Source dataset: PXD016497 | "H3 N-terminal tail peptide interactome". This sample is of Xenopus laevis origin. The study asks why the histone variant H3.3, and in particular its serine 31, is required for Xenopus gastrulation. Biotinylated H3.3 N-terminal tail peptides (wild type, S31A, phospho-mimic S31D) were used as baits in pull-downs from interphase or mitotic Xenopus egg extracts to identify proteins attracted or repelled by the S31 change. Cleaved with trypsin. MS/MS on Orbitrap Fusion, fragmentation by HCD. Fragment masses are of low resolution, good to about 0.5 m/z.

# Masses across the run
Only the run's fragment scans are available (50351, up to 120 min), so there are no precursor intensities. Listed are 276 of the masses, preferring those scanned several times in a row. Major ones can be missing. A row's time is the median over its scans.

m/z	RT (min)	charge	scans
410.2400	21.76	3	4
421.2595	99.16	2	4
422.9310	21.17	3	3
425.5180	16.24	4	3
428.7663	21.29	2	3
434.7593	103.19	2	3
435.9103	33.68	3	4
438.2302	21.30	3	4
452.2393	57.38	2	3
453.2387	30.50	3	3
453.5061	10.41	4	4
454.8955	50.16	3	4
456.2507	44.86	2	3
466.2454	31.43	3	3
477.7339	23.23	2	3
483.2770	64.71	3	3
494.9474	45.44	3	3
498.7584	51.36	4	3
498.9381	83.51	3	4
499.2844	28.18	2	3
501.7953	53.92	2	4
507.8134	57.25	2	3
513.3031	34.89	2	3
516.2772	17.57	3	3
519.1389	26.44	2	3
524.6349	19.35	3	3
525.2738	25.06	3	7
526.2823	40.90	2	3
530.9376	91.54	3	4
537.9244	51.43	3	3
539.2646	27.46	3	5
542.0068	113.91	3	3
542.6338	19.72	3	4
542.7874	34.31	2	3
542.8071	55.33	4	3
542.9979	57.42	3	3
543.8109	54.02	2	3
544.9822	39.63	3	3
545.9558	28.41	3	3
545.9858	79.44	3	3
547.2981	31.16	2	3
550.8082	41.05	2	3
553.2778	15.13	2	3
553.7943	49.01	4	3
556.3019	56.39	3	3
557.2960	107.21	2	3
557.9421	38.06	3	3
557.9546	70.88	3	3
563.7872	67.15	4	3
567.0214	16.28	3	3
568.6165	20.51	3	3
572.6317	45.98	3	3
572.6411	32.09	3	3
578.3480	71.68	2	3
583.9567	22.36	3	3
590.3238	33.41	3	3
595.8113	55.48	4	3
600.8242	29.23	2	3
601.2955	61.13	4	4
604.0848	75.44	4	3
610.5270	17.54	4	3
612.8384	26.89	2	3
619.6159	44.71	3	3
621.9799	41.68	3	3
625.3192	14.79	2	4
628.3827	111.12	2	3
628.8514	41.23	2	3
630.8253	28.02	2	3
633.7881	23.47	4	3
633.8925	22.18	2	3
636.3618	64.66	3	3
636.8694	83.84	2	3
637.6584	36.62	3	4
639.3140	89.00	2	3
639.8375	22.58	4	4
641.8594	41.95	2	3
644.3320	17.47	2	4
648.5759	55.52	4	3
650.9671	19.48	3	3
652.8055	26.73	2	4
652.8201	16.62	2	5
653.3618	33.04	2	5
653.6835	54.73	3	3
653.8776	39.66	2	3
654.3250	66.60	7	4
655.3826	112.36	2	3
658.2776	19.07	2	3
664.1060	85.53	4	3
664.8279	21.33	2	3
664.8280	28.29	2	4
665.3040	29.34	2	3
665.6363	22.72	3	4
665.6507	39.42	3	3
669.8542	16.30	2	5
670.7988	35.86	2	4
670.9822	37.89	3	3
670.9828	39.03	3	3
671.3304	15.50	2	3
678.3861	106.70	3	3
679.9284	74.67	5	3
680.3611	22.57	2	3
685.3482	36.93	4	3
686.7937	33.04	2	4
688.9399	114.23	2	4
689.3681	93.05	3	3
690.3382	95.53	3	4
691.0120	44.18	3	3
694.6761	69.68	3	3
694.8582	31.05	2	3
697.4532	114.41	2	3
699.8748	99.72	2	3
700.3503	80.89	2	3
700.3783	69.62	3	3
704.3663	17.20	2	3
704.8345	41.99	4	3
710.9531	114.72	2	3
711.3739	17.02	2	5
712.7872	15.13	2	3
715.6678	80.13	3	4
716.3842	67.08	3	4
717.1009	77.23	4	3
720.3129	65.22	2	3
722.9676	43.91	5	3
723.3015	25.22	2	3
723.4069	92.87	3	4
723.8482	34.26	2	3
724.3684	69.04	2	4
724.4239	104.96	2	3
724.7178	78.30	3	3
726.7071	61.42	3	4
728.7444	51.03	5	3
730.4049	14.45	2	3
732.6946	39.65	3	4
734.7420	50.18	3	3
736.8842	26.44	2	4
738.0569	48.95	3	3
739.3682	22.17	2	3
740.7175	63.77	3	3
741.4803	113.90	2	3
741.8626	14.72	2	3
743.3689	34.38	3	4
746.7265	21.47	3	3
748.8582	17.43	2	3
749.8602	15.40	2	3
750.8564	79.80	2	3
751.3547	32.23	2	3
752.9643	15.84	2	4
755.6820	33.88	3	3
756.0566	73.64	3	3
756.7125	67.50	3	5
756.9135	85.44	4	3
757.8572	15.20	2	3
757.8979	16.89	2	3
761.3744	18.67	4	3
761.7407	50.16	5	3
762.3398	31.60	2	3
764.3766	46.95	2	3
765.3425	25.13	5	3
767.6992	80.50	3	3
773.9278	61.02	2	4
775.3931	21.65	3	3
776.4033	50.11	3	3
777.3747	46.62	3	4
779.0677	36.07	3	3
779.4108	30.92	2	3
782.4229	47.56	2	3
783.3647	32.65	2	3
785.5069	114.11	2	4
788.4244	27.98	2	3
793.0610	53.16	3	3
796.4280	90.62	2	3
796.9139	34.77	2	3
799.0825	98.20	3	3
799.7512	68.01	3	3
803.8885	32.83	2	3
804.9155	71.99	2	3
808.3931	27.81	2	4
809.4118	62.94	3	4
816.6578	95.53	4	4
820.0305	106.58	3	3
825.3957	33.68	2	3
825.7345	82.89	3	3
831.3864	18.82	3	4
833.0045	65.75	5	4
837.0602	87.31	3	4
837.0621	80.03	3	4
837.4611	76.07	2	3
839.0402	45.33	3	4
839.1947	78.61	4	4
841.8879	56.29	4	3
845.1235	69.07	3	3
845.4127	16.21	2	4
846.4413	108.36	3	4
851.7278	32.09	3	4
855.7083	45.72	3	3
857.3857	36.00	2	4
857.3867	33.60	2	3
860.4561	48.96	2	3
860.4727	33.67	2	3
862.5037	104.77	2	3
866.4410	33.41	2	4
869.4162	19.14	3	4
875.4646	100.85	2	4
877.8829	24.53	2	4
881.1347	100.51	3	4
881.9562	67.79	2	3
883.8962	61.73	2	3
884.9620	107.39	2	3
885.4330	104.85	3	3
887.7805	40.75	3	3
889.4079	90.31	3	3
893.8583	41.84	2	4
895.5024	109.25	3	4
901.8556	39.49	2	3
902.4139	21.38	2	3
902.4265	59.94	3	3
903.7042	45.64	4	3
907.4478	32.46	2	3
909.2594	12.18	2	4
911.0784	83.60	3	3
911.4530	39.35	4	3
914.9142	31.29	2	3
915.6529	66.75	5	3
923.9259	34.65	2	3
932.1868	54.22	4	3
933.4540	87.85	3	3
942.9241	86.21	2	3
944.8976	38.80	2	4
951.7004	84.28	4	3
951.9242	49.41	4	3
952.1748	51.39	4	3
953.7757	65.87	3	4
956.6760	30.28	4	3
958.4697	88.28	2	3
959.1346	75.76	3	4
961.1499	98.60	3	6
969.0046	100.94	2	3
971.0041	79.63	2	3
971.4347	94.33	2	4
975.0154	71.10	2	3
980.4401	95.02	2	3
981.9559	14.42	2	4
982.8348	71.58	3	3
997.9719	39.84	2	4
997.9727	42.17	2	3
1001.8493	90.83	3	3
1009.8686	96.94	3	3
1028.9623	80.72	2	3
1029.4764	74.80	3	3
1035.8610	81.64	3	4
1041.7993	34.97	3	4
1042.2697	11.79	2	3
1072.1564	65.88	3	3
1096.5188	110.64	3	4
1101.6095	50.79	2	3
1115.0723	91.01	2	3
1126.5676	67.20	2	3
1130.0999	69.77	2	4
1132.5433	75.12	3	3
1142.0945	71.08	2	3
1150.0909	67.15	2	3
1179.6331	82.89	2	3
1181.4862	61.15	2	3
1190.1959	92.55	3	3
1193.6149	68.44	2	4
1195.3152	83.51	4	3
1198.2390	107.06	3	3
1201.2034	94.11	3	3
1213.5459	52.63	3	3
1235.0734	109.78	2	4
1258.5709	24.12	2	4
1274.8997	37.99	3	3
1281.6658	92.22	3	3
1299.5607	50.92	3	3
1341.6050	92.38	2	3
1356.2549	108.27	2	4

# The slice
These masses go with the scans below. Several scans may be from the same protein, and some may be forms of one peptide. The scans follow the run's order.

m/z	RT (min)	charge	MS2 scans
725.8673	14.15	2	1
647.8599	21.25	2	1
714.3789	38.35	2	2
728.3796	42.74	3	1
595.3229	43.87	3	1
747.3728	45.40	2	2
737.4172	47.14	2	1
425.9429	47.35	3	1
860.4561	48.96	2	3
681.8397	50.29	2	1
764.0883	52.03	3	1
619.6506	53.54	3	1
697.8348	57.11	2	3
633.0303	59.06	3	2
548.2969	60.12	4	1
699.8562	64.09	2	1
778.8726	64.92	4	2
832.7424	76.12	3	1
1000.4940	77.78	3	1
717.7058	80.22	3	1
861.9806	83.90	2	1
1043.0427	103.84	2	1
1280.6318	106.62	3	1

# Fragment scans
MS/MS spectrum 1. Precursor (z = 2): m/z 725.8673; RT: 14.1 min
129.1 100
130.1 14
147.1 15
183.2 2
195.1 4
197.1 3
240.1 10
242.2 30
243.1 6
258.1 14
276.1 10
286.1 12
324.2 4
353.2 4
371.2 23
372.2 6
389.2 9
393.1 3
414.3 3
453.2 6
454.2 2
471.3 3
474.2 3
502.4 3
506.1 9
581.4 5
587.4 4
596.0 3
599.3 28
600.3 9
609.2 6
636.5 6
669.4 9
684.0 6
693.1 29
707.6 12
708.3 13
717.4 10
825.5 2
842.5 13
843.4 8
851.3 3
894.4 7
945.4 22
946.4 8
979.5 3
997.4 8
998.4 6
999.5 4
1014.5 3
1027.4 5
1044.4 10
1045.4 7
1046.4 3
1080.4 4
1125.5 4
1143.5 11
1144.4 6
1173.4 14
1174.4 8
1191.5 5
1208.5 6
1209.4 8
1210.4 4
Matched peaks:
129.1	y1-H2O
242.2	b2
599.3	y5
371.2	b3
945.4	y8
147.1	y1
258.1	y2-H2O
842.5	y7
276.1	y2
1044.4	b9-H2O
389.2	y3
506.1	b4
600.3	y5+i
669.4	y11²⁺
843.4	y7+i
1209.4	y10
946.4	y8+i
609.2	b5
1191.5	y10-H2O
353.2	b3-H2O
1210.4	y10+i
1080.4	y9
502.4	y4
Ranked matches:
1. LKEC(diox)CDKPLLEK 0.75
2. LKECC(diox)DKPLLEK 0.15
These differ only in where the modification sits.
Source protein: Albumin (ALB, P02769, Bos taurus), a common contaminant

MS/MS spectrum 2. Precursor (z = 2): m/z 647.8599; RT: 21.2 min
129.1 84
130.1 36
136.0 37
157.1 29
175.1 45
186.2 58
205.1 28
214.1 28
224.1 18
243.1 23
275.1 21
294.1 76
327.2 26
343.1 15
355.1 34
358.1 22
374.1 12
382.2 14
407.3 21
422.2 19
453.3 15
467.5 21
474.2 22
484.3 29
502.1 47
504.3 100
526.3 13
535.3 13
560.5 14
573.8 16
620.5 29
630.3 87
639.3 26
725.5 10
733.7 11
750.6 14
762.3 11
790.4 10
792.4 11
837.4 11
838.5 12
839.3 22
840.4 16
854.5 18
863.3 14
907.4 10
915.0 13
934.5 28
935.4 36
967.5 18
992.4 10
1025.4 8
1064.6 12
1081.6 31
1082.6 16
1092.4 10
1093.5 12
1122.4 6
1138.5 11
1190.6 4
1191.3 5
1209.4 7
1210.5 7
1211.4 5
Matched peaks: no assignments
Ranked matches: no peptide assigned

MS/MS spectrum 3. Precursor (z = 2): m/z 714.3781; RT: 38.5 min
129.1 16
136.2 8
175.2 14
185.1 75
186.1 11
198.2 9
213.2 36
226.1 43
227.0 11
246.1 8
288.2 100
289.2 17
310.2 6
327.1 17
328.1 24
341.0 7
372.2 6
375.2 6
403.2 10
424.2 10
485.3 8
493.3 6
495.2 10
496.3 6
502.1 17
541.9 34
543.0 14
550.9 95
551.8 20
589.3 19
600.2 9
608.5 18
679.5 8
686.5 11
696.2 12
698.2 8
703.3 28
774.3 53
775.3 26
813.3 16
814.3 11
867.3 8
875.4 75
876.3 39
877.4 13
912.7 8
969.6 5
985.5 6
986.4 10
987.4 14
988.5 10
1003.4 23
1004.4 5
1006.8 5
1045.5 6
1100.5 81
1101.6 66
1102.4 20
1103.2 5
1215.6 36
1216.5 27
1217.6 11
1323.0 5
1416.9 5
Matched peaks:
288.2	y2
550.9	y10²⁺
1100.5	y10
185.1	a2
875.4	y8
1101.6	y10+i
774.3	y7
876.3	y8+i
213.2	b2
1215.6	y11
541.9	y10-H2O²⁺
703.3	y6
1216.5	y11+i
775.3	y7+i
328.1	b3
1003.4	y9
589.3	y5
608.5	y11²⁺
502.1	y4
175.2	y1
986.4	y9-NH3
403.2	y3
485.3	y4-NH3
985.5	y9-H2O
310.2	b3-H2O
493.3	y9-H2O²⁺
1004.4	y9+i
Ranked matches:
1. VIDPQTANSVDLR 0.99
Source protein: T-complex protein 1 subunit delta (cct4.L, Q6GN66)

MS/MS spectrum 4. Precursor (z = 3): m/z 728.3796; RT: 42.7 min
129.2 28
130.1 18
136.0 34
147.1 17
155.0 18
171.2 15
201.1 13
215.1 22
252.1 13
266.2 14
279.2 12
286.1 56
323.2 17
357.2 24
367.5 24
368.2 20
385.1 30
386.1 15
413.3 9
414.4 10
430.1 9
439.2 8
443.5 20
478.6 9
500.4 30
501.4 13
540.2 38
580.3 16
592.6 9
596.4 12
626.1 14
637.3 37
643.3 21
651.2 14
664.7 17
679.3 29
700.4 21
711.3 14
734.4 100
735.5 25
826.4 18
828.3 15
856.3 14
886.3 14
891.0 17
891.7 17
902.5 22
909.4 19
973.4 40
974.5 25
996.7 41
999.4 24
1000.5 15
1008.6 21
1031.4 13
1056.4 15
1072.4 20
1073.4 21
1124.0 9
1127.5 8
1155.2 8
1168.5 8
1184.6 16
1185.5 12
Matched peaks:
734.4	y7
540.2	y5
637.3	y6
136.0	immonium Y
500.4	y10²⁺ or b10²⁺
735.5	y7+i
999.4	y10 or b10
902.5	y9
147.1	y1
1184.6	y12 or b12
1056.4	y11 or y21²⁺
886.3	b9
592.6	b12²⁺ or y12²⁺
1127.5	b11
Ranked matches:
1. APNYGTQPGLQGPPAPPPPAQK 0.90
Source protein: MGC80413 protein (sec24c.S, Q641I5)

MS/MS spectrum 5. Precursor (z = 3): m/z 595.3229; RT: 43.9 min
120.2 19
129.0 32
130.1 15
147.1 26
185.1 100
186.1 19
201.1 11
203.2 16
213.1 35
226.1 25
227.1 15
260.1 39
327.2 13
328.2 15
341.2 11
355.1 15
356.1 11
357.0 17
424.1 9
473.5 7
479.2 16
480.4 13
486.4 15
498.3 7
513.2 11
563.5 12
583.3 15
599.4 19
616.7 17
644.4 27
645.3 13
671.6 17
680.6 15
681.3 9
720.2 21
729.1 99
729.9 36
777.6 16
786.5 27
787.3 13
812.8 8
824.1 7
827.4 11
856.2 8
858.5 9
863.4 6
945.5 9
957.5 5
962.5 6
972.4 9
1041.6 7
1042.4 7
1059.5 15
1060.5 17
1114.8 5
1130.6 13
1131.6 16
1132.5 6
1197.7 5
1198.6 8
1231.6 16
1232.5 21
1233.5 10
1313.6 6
Compared with scan 3, the neutral mass is about 356.21 Da heavier. Recurring here: that scan's b2 and b3. Shifted by that mass: that scan's y2 to 644.4 (y5 here), y4 to 858.5 (y7 here), y5 to 945.5 (y8 here), y6 to 1059.5 (y9 here), y7 to 1130.6 (y10 here).
Matched peaks:
185.1	a2
729.1	y13²⁺
260.1	y2
213.1	b2
129.0	y1-H2O
644.4	y5
786.5	y14²⁺
147.1	y1
616.7	y11²⁺
1231.6	y11
328.2	b3
1059.5	y9
486.4	y13³⁺
680.6	y12²⁺
1130.6	y10
645.3	y5+i
513.2	b10²⁺ or y4-H2O
945.5	y8
858.5	y7
1041.6	y9-H2O
473.5	y8²⁺
Ranked matches:
1. VIDPQTANSVDLRDIK 0.99
Source protein: T-complex protein 1 subunit delta (cct4.L, Q6GN66)

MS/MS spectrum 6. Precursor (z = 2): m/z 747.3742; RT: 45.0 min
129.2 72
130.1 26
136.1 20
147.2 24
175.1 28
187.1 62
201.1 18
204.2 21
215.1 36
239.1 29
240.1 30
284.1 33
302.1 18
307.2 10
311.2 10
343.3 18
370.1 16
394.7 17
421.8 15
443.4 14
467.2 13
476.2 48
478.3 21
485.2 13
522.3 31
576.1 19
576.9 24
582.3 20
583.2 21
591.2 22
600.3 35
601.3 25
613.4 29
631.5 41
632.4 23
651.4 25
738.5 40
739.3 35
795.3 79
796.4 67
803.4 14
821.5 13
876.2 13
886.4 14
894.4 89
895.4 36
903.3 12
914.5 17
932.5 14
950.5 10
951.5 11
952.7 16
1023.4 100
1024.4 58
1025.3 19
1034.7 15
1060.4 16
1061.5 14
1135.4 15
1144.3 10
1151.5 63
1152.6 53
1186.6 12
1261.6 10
Matched peaks:
1023.4	y9
894.4	y8
795.3	y7
1151.5	y10
187.1	a2
1024.4	y9+i
1152.6	y10+i
476.2	y4
738.5	parent-H2O²⁺
215.1	b2
895.4	y8+i
600.3	b5
175.1	y1
591.2	y5
583.2	b5-NH3
582.3	b5-H2O
886.4	b8-NH3
903.3	b8
1261.6	y11-H2O
Ranked matches:
1. DVQKEVGFDAVMR 0.99
Source protein: MGC80413 protein (sec24c.S, Q641I5)

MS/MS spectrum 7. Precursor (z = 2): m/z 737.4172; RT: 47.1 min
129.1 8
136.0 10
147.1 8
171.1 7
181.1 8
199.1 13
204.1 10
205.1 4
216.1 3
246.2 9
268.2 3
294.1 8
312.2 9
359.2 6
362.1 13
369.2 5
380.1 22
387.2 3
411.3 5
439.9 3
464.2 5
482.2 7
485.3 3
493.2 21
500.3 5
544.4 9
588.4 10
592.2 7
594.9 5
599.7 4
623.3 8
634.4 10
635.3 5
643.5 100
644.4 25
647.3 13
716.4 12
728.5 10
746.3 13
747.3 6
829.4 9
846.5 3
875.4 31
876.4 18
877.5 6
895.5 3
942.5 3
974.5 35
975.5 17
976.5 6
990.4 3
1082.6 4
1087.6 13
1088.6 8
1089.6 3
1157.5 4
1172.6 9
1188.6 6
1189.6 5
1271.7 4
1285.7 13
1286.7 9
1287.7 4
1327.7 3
Matched peaks:
643.5	y12²⁺
974.5	y9
875.4	y8
876.4	y8+i
975.5	y9+i
1087.6	y10
1285.7	y12
746.3	y7
647.3	y6
728.5	parent-H2O²⁺
634.4	y12-H2O²⁺
204.1	y2
544.4	y10²⁺
1286.7	y12+i
147.1	y1
129.1	y1-H2O
1088.6	y10+i
171.1	b2-H2O
482.2	b5-H2O
359.2	a4
1188.6	y11
747.3	y7+i
369.2	b4-H2O
1189.6	y11+i
500.3	b5
594.9	y11²⁺
1157.5	b11
268.2	b3-H2O
1327.7	b13
Ranked matches:
1. STPTLVEVSRSLGK 0.99
Source protein: Albumin (ALB, P02769, Bos taurus), a common contaminant

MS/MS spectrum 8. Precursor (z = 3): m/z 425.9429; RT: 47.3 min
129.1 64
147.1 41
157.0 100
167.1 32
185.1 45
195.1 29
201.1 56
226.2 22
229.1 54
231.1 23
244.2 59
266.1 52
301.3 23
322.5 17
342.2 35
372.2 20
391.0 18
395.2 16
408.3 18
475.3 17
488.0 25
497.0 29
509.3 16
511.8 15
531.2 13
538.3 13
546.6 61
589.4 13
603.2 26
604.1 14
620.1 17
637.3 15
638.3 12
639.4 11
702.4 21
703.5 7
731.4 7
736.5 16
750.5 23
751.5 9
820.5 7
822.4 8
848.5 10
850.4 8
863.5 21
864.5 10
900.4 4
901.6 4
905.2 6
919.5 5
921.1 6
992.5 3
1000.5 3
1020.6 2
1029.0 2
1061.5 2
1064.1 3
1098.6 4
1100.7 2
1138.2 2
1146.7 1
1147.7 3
Matched peaks:
157.0	a2
129.1	y1-H2O
546.6	y9²⁺
244.2	y2
266.1	b3-H2O
185.1	b2
147.1	y1
167.1	b2-H2O
497.0	y8²⁺
603.2	y10²⁺
488.0	y8-H2O²⁺
750.5	y6
226.2	y2-H2O
863.5	y7
372.2	y3
395.2	b4-H2O
509.3	y4
637.3	y5
864.5	y7+i
751.5	y6+i
992.5	y8
Ranked matches:
1. ALVELLKHKPK 0.99
Source protein: Albumin (ALB, P02769, Bos taurus), a common contaminant

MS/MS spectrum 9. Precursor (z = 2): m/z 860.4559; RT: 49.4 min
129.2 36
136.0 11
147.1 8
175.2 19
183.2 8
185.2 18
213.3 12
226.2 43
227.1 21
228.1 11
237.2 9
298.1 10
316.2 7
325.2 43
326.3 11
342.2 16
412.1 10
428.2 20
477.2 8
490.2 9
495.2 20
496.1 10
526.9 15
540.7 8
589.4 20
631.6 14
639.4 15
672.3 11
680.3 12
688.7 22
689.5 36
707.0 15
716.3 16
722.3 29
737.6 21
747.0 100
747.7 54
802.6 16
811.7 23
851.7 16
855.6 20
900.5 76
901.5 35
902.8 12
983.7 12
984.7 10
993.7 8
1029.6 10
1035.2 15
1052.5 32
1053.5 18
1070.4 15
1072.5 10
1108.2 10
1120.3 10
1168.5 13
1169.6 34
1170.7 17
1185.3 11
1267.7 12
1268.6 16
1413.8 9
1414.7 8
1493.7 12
Matched peaks:
747.0	y13²⁺
900.5	y8
325.2	b3
689.5	y12-H2O²⁺
901.5	y8+i
1169.6	y11-H3PO4
722.3	b7-H3PO4
811.7	parent-H3PO4²⁺
589.4	y5
175.2	y1
1170.7	y11-H3PO4+i
851.7	parent-H2O²⁺
639.4	b6
631.6	b12-H3PO4²⁺
1168.5	y10
1267.7	y11
983.7	y9-H3PO4
1493.7	y14-H3PO4
490.2	y4
Ranked matches:
1. KVPQVST(ph)PTLVEVSR 0.95
Source protein: Albumin (ALB, P02769, Bos taurus), a common contaminant

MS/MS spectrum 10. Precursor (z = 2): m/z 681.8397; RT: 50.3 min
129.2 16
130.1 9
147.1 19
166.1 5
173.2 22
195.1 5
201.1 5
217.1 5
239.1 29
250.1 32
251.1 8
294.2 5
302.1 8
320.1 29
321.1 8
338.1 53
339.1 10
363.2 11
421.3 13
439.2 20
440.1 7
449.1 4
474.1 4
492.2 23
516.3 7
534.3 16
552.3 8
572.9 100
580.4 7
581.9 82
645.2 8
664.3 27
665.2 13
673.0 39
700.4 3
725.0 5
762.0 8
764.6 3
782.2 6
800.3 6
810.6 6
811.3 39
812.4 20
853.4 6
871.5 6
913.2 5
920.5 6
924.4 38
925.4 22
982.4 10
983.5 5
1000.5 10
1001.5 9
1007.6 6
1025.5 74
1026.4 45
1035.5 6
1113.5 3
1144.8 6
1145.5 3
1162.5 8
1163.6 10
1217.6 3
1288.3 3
Matched peaks:
572.9	y10-H2O²⁺
581.9	y10²⁺
1025.5	y9
338.1	b3
1026.4	y9+i
673.0	parent-H2O²⁺
811.3	y7
924.4	y8
250.1	y2
320.1	b3-H2O
664.3	y6
492.2	y4
925.4	y8+i
173.2	a2
439.2	b4
812.4	y7+i
147.1	y1
129.2	y1-H2O
534.3	b5-H2O
421.3	b4-H2O
665.2	y6+i
363.2	y3
1000.5	b9
982.4	b9-H2O
1162.5	y10
552.3	b5
440.1	b4+i
1007.6	y9-H2O
871.5	b8
853.4	b8-H2O
983.5	b9-H2O+i
201.1	b2
474.1	y4-H2O
1145.5	y10-NH3
1113.5	b10
Ranked matches:
1. SLHTLFGDELCK 0.99
Source protein: Albumin (ALB, P02769, Bos taurus), a common contaminant

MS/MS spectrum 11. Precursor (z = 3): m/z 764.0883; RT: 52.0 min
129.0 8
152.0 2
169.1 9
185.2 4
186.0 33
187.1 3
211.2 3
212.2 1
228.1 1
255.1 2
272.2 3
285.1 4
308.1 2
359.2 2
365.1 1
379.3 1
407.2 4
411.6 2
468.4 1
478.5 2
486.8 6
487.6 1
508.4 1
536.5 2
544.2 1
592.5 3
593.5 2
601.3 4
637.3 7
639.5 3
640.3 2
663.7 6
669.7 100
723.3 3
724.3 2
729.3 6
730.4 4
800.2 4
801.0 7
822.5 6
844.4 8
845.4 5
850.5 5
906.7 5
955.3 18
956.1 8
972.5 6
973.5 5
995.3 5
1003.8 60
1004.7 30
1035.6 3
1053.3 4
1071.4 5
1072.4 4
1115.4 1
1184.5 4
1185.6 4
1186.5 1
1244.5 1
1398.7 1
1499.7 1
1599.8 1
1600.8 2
Matched peaks:
669.7	y19³⁺
1003.8	y19²⁺
186.0	b2
955.3	y18²⁺
169.1	b2-NH3
844.4	y8
637.3	y18³⁺
486.8	y9²⁺
972.5	y9
729.3	y7
906.7	y17²⁺
973.5	y9+i
1071.4	y10
1184.5	y11
601.3	y6
1072.4	y10+i
730.4	y7+i
285.1	b3
1053.3	y20²⁺
592.5	b6
272.2	y2
359.2	y3
544.2	y5
1599.8	y15
Ranked matches:
1. GQVPPLVTTNVLVKDQGNASPR 0.99
Source protein: MGC80413 protein (sec24c.S, Q641I5)

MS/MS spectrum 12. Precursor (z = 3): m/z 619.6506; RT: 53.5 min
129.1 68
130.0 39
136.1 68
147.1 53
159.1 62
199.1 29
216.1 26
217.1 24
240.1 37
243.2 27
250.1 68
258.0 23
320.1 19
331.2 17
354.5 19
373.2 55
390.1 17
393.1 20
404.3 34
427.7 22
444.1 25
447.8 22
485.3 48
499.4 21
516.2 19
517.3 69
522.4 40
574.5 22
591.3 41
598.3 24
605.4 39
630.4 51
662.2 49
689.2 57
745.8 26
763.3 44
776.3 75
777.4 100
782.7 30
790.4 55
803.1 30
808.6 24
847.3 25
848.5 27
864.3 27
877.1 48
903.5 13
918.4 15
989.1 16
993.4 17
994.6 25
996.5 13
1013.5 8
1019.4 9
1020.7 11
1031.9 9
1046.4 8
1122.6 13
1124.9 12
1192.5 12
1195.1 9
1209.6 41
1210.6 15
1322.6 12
Matched peaks:
777.4	y6
517.3	y4
250.1	a2
136.1	immonium Y
129.1	y1-H2O
790.4	y13²⁺
147.1	y1
630.4	y5
662.2	y11²⁺
1209.6	y10
605.4	y10²⁺
404.3	y3
864.3	b7
499.4	y4-H2O
993.4	b8 or y8
390.1	b3-NH3
1210.6	y10+i
1122.6	y9
1322.6	y11 or b11-H2O
Ranked matches:
1. NYEQLSEESFILTRK 0.99
Source protein: CAP-Gly domain-containing linker protein 1 isoform X1 (clip1.S, A0A8J1M4S7)

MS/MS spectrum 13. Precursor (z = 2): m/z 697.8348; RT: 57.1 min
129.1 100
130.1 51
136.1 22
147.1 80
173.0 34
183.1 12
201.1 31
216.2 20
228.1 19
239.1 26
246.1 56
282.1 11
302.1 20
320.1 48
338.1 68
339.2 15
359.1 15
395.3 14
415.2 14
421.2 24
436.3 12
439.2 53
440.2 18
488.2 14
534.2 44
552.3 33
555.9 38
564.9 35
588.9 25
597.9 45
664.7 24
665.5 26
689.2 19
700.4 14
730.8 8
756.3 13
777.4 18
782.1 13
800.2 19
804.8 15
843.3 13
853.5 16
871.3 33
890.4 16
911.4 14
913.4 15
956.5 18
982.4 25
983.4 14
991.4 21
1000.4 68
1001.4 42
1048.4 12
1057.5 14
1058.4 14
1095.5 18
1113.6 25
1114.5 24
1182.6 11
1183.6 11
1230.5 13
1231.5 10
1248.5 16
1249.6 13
Relative to scan 10, this peptide measures about 31.99 Da heavier. Shared peaks include scan 10's b2, b3, b4, b5, b8, b9, b10 and y1. Moved by the same mass: that scan's y2 to 282.1, y3 to 395.3, y7 to 843.3, y8 to 956.5, y9 to 1057.5.
Matched peaks:
129.1	y1-H2O
147.1	y1
338.1	b3
1000.4	b9
439.2	b4
320.1	b3-H2O
597.9	y10²⁺
534.2	b5-H2O
1001.4	b9+i
173.0	a2
552.3	b5
871.3	b8
201.1	b2
982.4	b9-H2O
1113.6	b10
421.2	b4-H2O
1095.5	b10-H2O
440.2	b4+i
956.5	y8
1248.5	b11
983.4	b9-H2O+i
1057.5	y9
395.3	y3
1249.6	b11+i
1230.5	b11-H2O
756.3	b7
843.3	y7
183.1	b2-H2O
436.3	b8²⁺
282.1	y2
1231.5	b11-H2O+i
Ranked matches:
1. SLHTLFGDELC(diox)K 0.90
Source protein: Albumin (ALB, P02769, Bos taurus), a common contaminant

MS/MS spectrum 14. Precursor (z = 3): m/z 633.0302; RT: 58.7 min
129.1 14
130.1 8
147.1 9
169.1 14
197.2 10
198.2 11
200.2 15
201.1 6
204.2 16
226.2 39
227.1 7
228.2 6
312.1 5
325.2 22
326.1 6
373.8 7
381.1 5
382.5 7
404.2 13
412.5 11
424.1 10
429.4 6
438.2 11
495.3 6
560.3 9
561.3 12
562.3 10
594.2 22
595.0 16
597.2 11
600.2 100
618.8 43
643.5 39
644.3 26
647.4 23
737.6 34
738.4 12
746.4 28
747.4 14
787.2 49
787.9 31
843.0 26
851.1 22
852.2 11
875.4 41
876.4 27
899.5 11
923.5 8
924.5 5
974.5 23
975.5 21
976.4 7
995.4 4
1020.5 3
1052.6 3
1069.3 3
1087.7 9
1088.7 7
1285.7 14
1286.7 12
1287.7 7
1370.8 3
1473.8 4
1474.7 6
Compared with scan 7, the neutral mass is about 423.25 Da heavier. The peaks in common include that scan's y2, y6, y7, y8, y9, y10, y12 and y12²⁺. Moved by the same mass: that scan's b5 to 923.5 (b9 here).
Matched peaks:
600.2	y17³⁺
787.2	y15²⁺
875.4	y8
643.5	y12²⁺
737.6	y14²⁺
746.4	y7
876.4	y8+i
974.5	y9
647.4	y6
851.1	y16²⁺
325.2	b3
594.2	b6-H2O or y17-H2O³⁺
204.2	y2
129.1	y1-H2O
169.1	a2
1285.7	y12
404.2	y4
1286.7	y12+i
899.5	y17²⁺
438.2	y8²⁺
197.2	b2
424.1	b4
147.1	y1
560.3	y5
1087.7	y10
923.5	b9
373.8	y7²⁺
1088.7	y10+i
924.5	b9+i
1473.8	y14
Ranked matches:
1. VPQVSTPTLVEVSRSLGK 0.99
Source protein: Albumin (ALB, P02769, Bos taurus), a common contaminant

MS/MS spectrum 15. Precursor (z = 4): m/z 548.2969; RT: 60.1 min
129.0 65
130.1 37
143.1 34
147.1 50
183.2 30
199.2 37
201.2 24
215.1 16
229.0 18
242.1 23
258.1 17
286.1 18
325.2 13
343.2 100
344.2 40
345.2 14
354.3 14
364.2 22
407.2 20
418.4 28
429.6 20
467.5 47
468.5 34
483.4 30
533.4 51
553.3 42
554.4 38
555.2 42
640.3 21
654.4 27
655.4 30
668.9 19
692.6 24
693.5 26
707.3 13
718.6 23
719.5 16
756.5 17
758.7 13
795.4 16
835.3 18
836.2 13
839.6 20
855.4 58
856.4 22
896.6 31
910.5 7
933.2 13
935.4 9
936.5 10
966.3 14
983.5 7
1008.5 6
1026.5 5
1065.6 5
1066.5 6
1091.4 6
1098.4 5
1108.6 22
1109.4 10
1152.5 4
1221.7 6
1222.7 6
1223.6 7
Matched peaks:
129.0	y1-H2O
533.4	y4
147.1	y1
553.3	b15³⁺
555.2	y9²⁺
896.6	y15²⁺
692.6	b13-H2O²⁺
201.2	a2
718.6	y12²⁺
1108.6	y9
229.0	b2
286.1	b3
258.1	a3 or y2-H2O
756.5	b14-H2O²⁺
1109.4	y9+i
936.5	y7
1091.4	y9-NH3
1221.7	y10
1065.6	b10-NH3
Ranked matches:
1. IDGIIDKTIIGDFQKEQEK 0.99
Source protein: Synapse-associated protein 1 (syap1.L, Q6IR97)

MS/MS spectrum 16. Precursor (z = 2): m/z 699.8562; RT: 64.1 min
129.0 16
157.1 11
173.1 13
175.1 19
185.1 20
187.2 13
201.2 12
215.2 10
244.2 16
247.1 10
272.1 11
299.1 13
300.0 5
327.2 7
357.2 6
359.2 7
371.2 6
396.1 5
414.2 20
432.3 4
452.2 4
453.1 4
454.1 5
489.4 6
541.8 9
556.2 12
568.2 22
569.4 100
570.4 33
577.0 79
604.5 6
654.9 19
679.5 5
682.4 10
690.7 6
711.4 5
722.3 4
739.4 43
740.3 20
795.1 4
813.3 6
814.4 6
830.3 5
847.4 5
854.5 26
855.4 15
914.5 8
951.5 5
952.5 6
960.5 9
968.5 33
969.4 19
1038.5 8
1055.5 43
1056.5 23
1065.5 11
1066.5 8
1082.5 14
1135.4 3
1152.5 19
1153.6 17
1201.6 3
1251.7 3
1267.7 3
Matched peaks:
569.4	y5
577.0	y11²⁺
1055.5	y10
739.4	y7
570.4	y5+i
968.5	y9
854.5	y8
1056.5	y10+i
740.3	y7+i
969.4	y9+i
1152.5	y11
175.1	y1
1153.6	y11+i
855.4	y8+i
157.1	y1-H2O
247.1	b2
682.4	y6
1038.5	y10-NH3
359.2	y3
813.3	b8-NH3
830.3	b8
951.5	y9-NH3
722.3	y7-NH3
1267.7	y12
Ranked matches:
1. MDPSNDGLPLAIR 0.99
Source protein: MGC80413 protein (sec24c.S, Q641I5)

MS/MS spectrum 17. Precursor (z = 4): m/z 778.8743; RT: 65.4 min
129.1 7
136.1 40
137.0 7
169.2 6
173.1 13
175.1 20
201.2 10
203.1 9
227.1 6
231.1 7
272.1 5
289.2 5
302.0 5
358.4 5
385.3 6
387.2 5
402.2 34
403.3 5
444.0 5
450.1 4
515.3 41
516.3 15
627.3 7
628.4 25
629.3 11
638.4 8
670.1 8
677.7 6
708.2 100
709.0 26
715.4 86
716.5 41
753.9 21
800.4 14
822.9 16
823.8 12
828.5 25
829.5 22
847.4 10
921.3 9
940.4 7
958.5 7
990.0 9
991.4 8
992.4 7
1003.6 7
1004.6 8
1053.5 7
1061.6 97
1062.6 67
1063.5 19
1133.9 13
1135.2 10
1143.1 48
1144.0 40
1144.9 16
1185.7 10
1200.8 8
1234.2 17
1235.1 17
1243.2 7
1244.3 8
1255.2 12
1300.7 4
Matched peaks:
708.2	b19³⁺
1061.6	b19²⁺
715.4	y6
1143.1	b20²⁺
716.5	y6+i
515.3	y4
136.1	immonium Y
402.2	y3
628.4	y5
828.5	y7
175.1	y1
1234.2	b22-H2O²⁺
516.3	y4+i
800.4	b21³⁺
1133.9	b20-H2O²⁺
629.3	y5+i
991.4	y8
129.1	a2
1243.2	b22²⁺
385.3	y3-NH3
289.2	y2
358.4	y6²⁺
272.1	y2-NH3
403.3	y3+i
1300.7	y11-H2O
Ranked matches:
1. VGTRCCTKPESERM(ox)PCT(-h2o)EDYLSLILNR 0.05
2. VGT(-h2o)RCCTKPESERM(ox)PCTEDYLSLILNR 0.05
3. VGTRCCT(-h2o)KPESERM(ox)PCTEDYLSLILNR 0.05
4. VGTRCCTKPESERM(ox)PCTED(-h2o)YLSLILNR 0.05
These differ only in where the modification sits.
Source protein: Albumin (ALB, P02769, Bos taurus), a common contaminant, if the peptide is right

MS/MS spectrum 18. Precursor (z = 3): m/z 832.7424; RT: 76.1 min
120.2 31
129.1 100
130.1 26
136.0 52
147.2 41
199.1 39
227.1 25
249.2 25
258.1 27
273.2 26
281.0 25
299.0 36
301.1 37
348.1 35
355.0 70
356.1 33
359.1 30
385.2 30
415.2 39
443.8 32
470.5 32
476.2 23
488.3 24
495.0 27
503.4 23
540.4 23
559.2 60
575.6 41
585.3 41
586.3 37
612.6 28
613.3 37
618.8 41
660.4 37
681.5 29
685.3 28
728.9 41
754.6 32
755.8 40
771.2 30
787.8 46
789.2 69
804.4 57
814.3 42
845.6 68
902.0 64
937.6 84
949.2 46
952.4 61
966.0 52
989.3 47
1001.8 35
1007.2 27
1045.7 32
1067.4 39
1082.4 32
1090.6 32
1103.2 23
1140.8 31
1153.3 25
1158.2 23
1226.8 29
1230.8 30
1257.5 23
Matched peaks:
129.1	y1-H2O
937.6	y16²⁺
789.2	y13²⁺ or y20³⁺
845.6	y14²⁺
902.0	y15²⁺
147.2	y1
755.8	b13²⁺
1001.8	y17²⁺
120.2	immonium F
681.5	y11²⁺
495.0	b4
1007.2	b9
488.3	y4
Ranked matches:
1. MSFEQAILSQNEMKEEINNLK 0.99
Source protein: CAP-Gly domain-containing linker protein 1 isoform X1 (clip1.S, A0A8J1M4S7)

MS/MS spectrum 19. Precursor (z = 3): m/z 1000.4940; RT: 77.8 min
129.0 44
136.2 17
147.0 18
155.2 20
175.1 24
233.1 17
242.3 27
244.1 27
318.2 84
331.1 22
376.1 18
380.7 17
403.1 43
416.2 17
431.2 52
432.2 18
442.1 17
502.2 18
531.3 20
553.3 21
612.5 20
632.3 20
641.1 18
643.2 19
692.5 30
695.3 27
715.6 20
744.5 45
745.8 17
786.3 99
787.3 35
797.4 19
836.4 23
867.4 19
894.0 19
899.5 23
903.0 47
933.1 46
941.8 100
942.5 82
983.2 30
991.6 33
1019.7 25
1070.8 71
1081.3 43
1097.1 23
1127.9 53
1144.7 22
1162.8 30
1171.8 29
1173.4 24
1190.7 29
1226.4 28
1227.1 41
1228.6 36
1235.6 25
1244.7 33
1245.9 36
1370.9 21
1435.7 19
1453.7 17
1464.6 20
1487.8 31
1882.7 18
Matched peaks:
941.8	y17²⁺
786.3	y7
318.2	b3
1070.8	y20²⁺
1127.9	y21²⁺
431.2	b4
933.1	y17-H2O²⁺
1228.6	y12
787.3	y7+i
991.6	y18²⁺
1190.7	b23-H2O²⁺
1171.8	y22²⁺
695.3	y19³⁺
175.1	y1
899.5	y8
155.2	b2
531.3	y4
1435.7	y14-NH3
502.2	a5
1882.7	y17
432.2	b4+i
416.2	y3
136.2	immonium Y
Ranked matches:
1. GPYLVQSDGTVPFWSHSGNAIPSADQIR 0.99
Source protein: L-type lectin-like domain-containing protein (XELAEV_18011047mg, A0A974DVY1)

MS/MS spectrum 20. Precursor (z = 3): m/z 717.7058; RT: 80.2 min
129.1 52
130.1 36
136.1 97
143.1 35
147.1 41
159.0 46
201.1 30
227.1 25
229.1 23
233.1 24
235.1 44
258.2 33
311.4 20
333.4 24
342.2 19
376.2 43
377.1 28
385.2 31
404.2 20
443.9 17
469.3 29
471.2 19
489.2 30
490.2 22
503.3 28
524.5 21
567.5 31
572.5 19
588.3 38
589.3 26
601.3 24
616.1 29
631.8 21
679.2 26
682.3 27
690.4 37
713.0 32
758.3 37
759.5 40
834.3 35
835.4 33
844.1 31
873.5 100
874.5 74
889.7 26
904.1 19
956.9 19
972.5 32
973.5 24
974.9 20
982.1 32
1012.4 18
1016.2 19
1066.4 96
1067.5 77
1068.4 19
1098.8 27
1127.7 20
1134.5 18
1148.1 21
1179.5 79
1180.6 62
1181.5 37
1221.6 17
Matched peaks:
873.5	y8
1066.4	b10
1179.5	b11
1067.5	b10+i
1180.6	b11+i
129.1	y1-H2O
376.2	y3
147.1	y1
588.3	y5
758.3	y7
834.3	b8
972.5	y9
489.2	y4
469.3	b9²⁺
973.5	y9+i
471.2	y4-H2O
1012.4	y19²⁺
Ranked matches:
1. KFGGTIDDCELVDGLVLTQK 0.99
Source protein: T-complex protein 1 subunit delta (cct4.L, Q6GN66)

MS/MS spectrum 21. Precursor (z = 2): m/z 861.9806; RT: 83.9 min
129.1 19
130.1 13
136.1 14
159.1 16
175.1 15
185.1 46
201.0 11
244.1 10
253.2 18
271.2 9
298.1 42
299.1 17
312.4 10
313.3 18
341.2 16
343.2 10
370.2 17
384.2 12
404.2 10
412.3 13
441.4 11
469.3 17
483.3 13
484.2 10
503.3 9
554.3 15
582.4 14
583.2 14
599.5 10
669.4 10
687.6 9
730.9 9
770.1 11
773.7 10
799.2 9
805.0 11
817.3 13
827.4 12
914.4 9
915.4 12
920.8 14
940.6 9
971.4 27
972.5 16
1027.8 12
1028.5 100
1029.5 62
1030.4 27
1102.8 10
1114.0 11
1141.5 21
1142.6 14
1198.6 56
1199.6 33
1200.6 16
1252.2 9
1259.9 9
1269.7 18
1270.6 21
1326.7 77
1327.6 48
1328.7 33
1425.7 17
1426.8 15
Matched peaks:
1028.5	y10
1326.7	y14
1029.5	y10+i
1198.6	y12
1327.6	y14+i
185.1	b2
298.1	b3
1199.6	y12+i
971.4	y9
1270.6	b15-H2O
1141.5	y11
1269.7	y13
1425.7	y15
972.5	y9+i
175.1	y1
1426.8	y15+i
554.3	a7
136.1	immonium Y
1142.6	y11+i
582.4	b7
827.4	y7
770.1	y16²⁺
669.4	y5
914.4	y8
271.2	y2-NH3
Ranked matches:
1. IAIVGAGIGGSSAAYFLR 0.99
Source protein: Prenylcysteine oxidase 1 (pcyox1.L, A0A1L8H1E6)

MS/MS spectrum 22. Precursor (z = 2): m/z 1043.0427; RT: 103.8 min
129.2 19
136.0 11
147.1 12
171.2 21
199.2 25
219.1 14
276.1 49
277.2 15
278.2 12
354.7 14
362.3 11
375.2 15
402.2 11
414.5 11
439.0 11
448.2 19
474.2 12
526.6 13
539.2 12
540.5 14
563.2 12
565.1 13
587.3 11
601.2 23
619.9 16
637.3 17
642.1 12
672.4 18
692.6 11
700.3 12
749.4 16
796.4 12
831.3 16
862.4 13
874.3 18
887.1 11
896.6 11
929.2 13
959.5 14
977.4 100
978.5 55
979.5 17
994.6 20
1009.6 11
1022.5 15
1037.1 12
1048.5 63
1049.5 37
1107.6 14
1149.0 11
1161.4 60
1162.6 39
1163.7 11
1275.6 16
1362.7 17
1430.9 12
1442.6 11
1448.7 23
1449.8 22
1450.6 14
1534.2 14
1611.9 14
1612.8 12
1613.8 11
Matched peaks:
977.4	y9
1048.5	y10
1161.4	y11
978.5	y9+i
1162.6	y11+i
1049.5	y10+i
199.2	b2
1448.7	y14
1449.8	y14+i
171.2	a2
448.2	y4
637.3	b5
749.4	y7
1611.9	y15
563.2	y5
147.1	y1
1612.8	y15+i
474.2	b4
136.0	immonium Y
Ranked matches:
1. VVFQYSSLLAPMSVDAVMK 0.99
Source protein: T-complex protein 1 subunit delta (cct4.L, Q6GN66)

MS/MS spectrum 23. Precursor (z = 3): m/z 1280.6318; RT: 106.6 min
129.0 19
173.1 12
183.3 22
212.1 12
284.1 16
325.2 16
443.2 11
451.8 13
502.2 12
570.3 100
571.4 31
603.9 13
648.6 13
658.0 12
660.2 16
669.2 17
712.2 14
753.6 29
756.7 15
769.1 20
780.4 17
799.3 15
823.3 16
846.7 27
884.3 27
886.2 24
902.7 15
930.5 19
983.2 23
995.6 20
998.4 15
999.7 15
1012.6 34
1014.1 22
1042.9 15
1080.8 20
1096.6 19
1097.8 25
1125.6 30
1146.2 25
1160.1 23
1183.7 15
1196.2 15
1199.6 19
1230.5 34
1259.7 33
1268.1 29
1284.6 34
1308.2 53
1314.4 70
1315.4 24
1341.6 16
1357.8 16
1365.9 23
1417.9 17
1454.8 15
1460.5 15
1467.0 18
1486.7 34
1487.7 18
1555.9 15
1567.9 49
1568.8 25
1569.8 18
Matched peaks:
570.3	y5
1314.4	b11
1567.9	y14
1012.6	y9
571.4	y5+i
1125.6	y10
884.3	y8
1568.8	y14+i
1315.4	b11+i
983.2	b8 or y18-H2O²⁺
1096.6	b9
1199.6	b10
129.0	y1-H2O
669.2	y6
780.4	b7-NH3 or y7-NH3
1357.8	y12 or b24²⁺
799.3	b14²⁺
658.0	b11²⁺
212.1	b2-H2O
Ranked matches:
1. QTRPVQSWLCDPDAMEQGETPLTMLQSQVPNIVK 0.90
Source protein: TATA-binding protein interacting (TIP20) domain-containing protein (XELAEV_18017531mg, A0A974DDC4)

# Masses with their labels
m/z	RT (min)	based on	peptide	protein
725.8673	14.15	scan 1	LKEC(diox)CDKPLLEK (site uncertain)	ALB of Bos taurus, a contaminant
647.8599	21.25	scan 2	unknown	-
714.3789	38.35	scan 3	VIDPQTANSVDLR	cct4.L
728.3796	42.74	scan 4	APNYGTQPGLQGPPAPPPPAQK	sec24c.S
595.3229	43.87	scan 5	VIDPQTANSVDLRDIK	cct4.L
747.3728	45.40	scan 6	DVQKEVGFDAVMR	sec24c.S
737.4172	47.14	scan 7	STPTLVEVSRSLGK	ALB of Bos taurus, a contaminant
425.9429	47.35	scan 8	ALVELLKHKPK	ALB of Bos taurus, a contaminant
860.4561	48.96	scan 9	KVPQVST(ph)PTLVEVSR	ALB of Bos taurus, a contaminant
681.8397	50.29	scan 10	SLHTLFGDELCK	ALB of Bos taurus, a contaminant
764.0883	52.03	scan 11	GQVPPLVTTNVLVKDQGNASPR	sec24c.S
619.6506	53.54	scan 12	NYEQLSEESFILTRK	clip1.S
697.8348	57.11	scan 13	SLHTLFGDELC(diox)K	ALB of Bos taurus, a contaminant
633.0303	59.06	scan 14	VPQVSTPTLVEVSRSLGK	ALB of Bos taurus, a contaminant
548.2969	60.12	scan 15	IDGIIDKTIIGDFQKEQEK	syap1.L
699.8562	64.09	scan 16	MDPSNDGLPLAIR	sec24c.S
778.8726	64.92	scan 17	VGTRCCTKPESERM(ox)PCT(-h2o)EDYLSLILNR (only a guess)	ALB of Bos taurus, a contaminant, if the peptide is right
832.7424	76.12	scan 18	MSFEQAILSQNEMKEEINNLK	clip1.S
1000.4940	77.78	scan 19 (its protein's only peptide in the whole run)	GPYLVQSDGTVPFWSHSGNAIPSADQIR	L-type lectin-like domain-containing protein (A0A974DVY1) (rests on one peptide)
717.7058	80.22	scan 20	KFGGTIDDCELVDGLVLTQK	cct4.L
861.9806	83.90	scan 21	IAIVGAGIGGSSAAYFLR	pcyox1.L
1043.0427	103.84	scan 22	VVFQYSSLLAPMSVDAVMK	cct4.L
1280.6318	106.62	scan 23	QTRPVQSWLCDPDAMEQGETPLTMLQSQVPNIVK	TATA-binding protein interacting (TIP20) domain-containing protein (A0A974DDC4)

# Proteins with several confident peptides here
- Scans 1, 7, 8, 9, 10, 13 and 14: 6 peptides of Albumin (ALB, P02769, Bos taurus), a common contaminant. These scans cover residues 89-100, 298-309, 437-455 and 551-561 of its 607 residues. Scan 17 may belong here too.
- Scans 3, 5, 20 and 22: 4 peptides of T-complex protein 1 subunit delta (cct4.L, Q6GN66). These scans cover residues 175-209 and 213-232 of its 539 residues.
- Scans 4, 6, 11 and 16: 4 peptides of MGC80413 protein (sec24c.S, Q641I5). These scans cover residues 331-352, 383-404, 774-786 and 989-1001 of its 1126 residues.
- Scans 12 and 18: 2 peptides of CAP-Gly domain-containing linker protein 1 isoform X1 (clip1.S, A0A8J1M4S7). These scans cover residues 1601-1621 and 1935-1949 of its 2363 residues.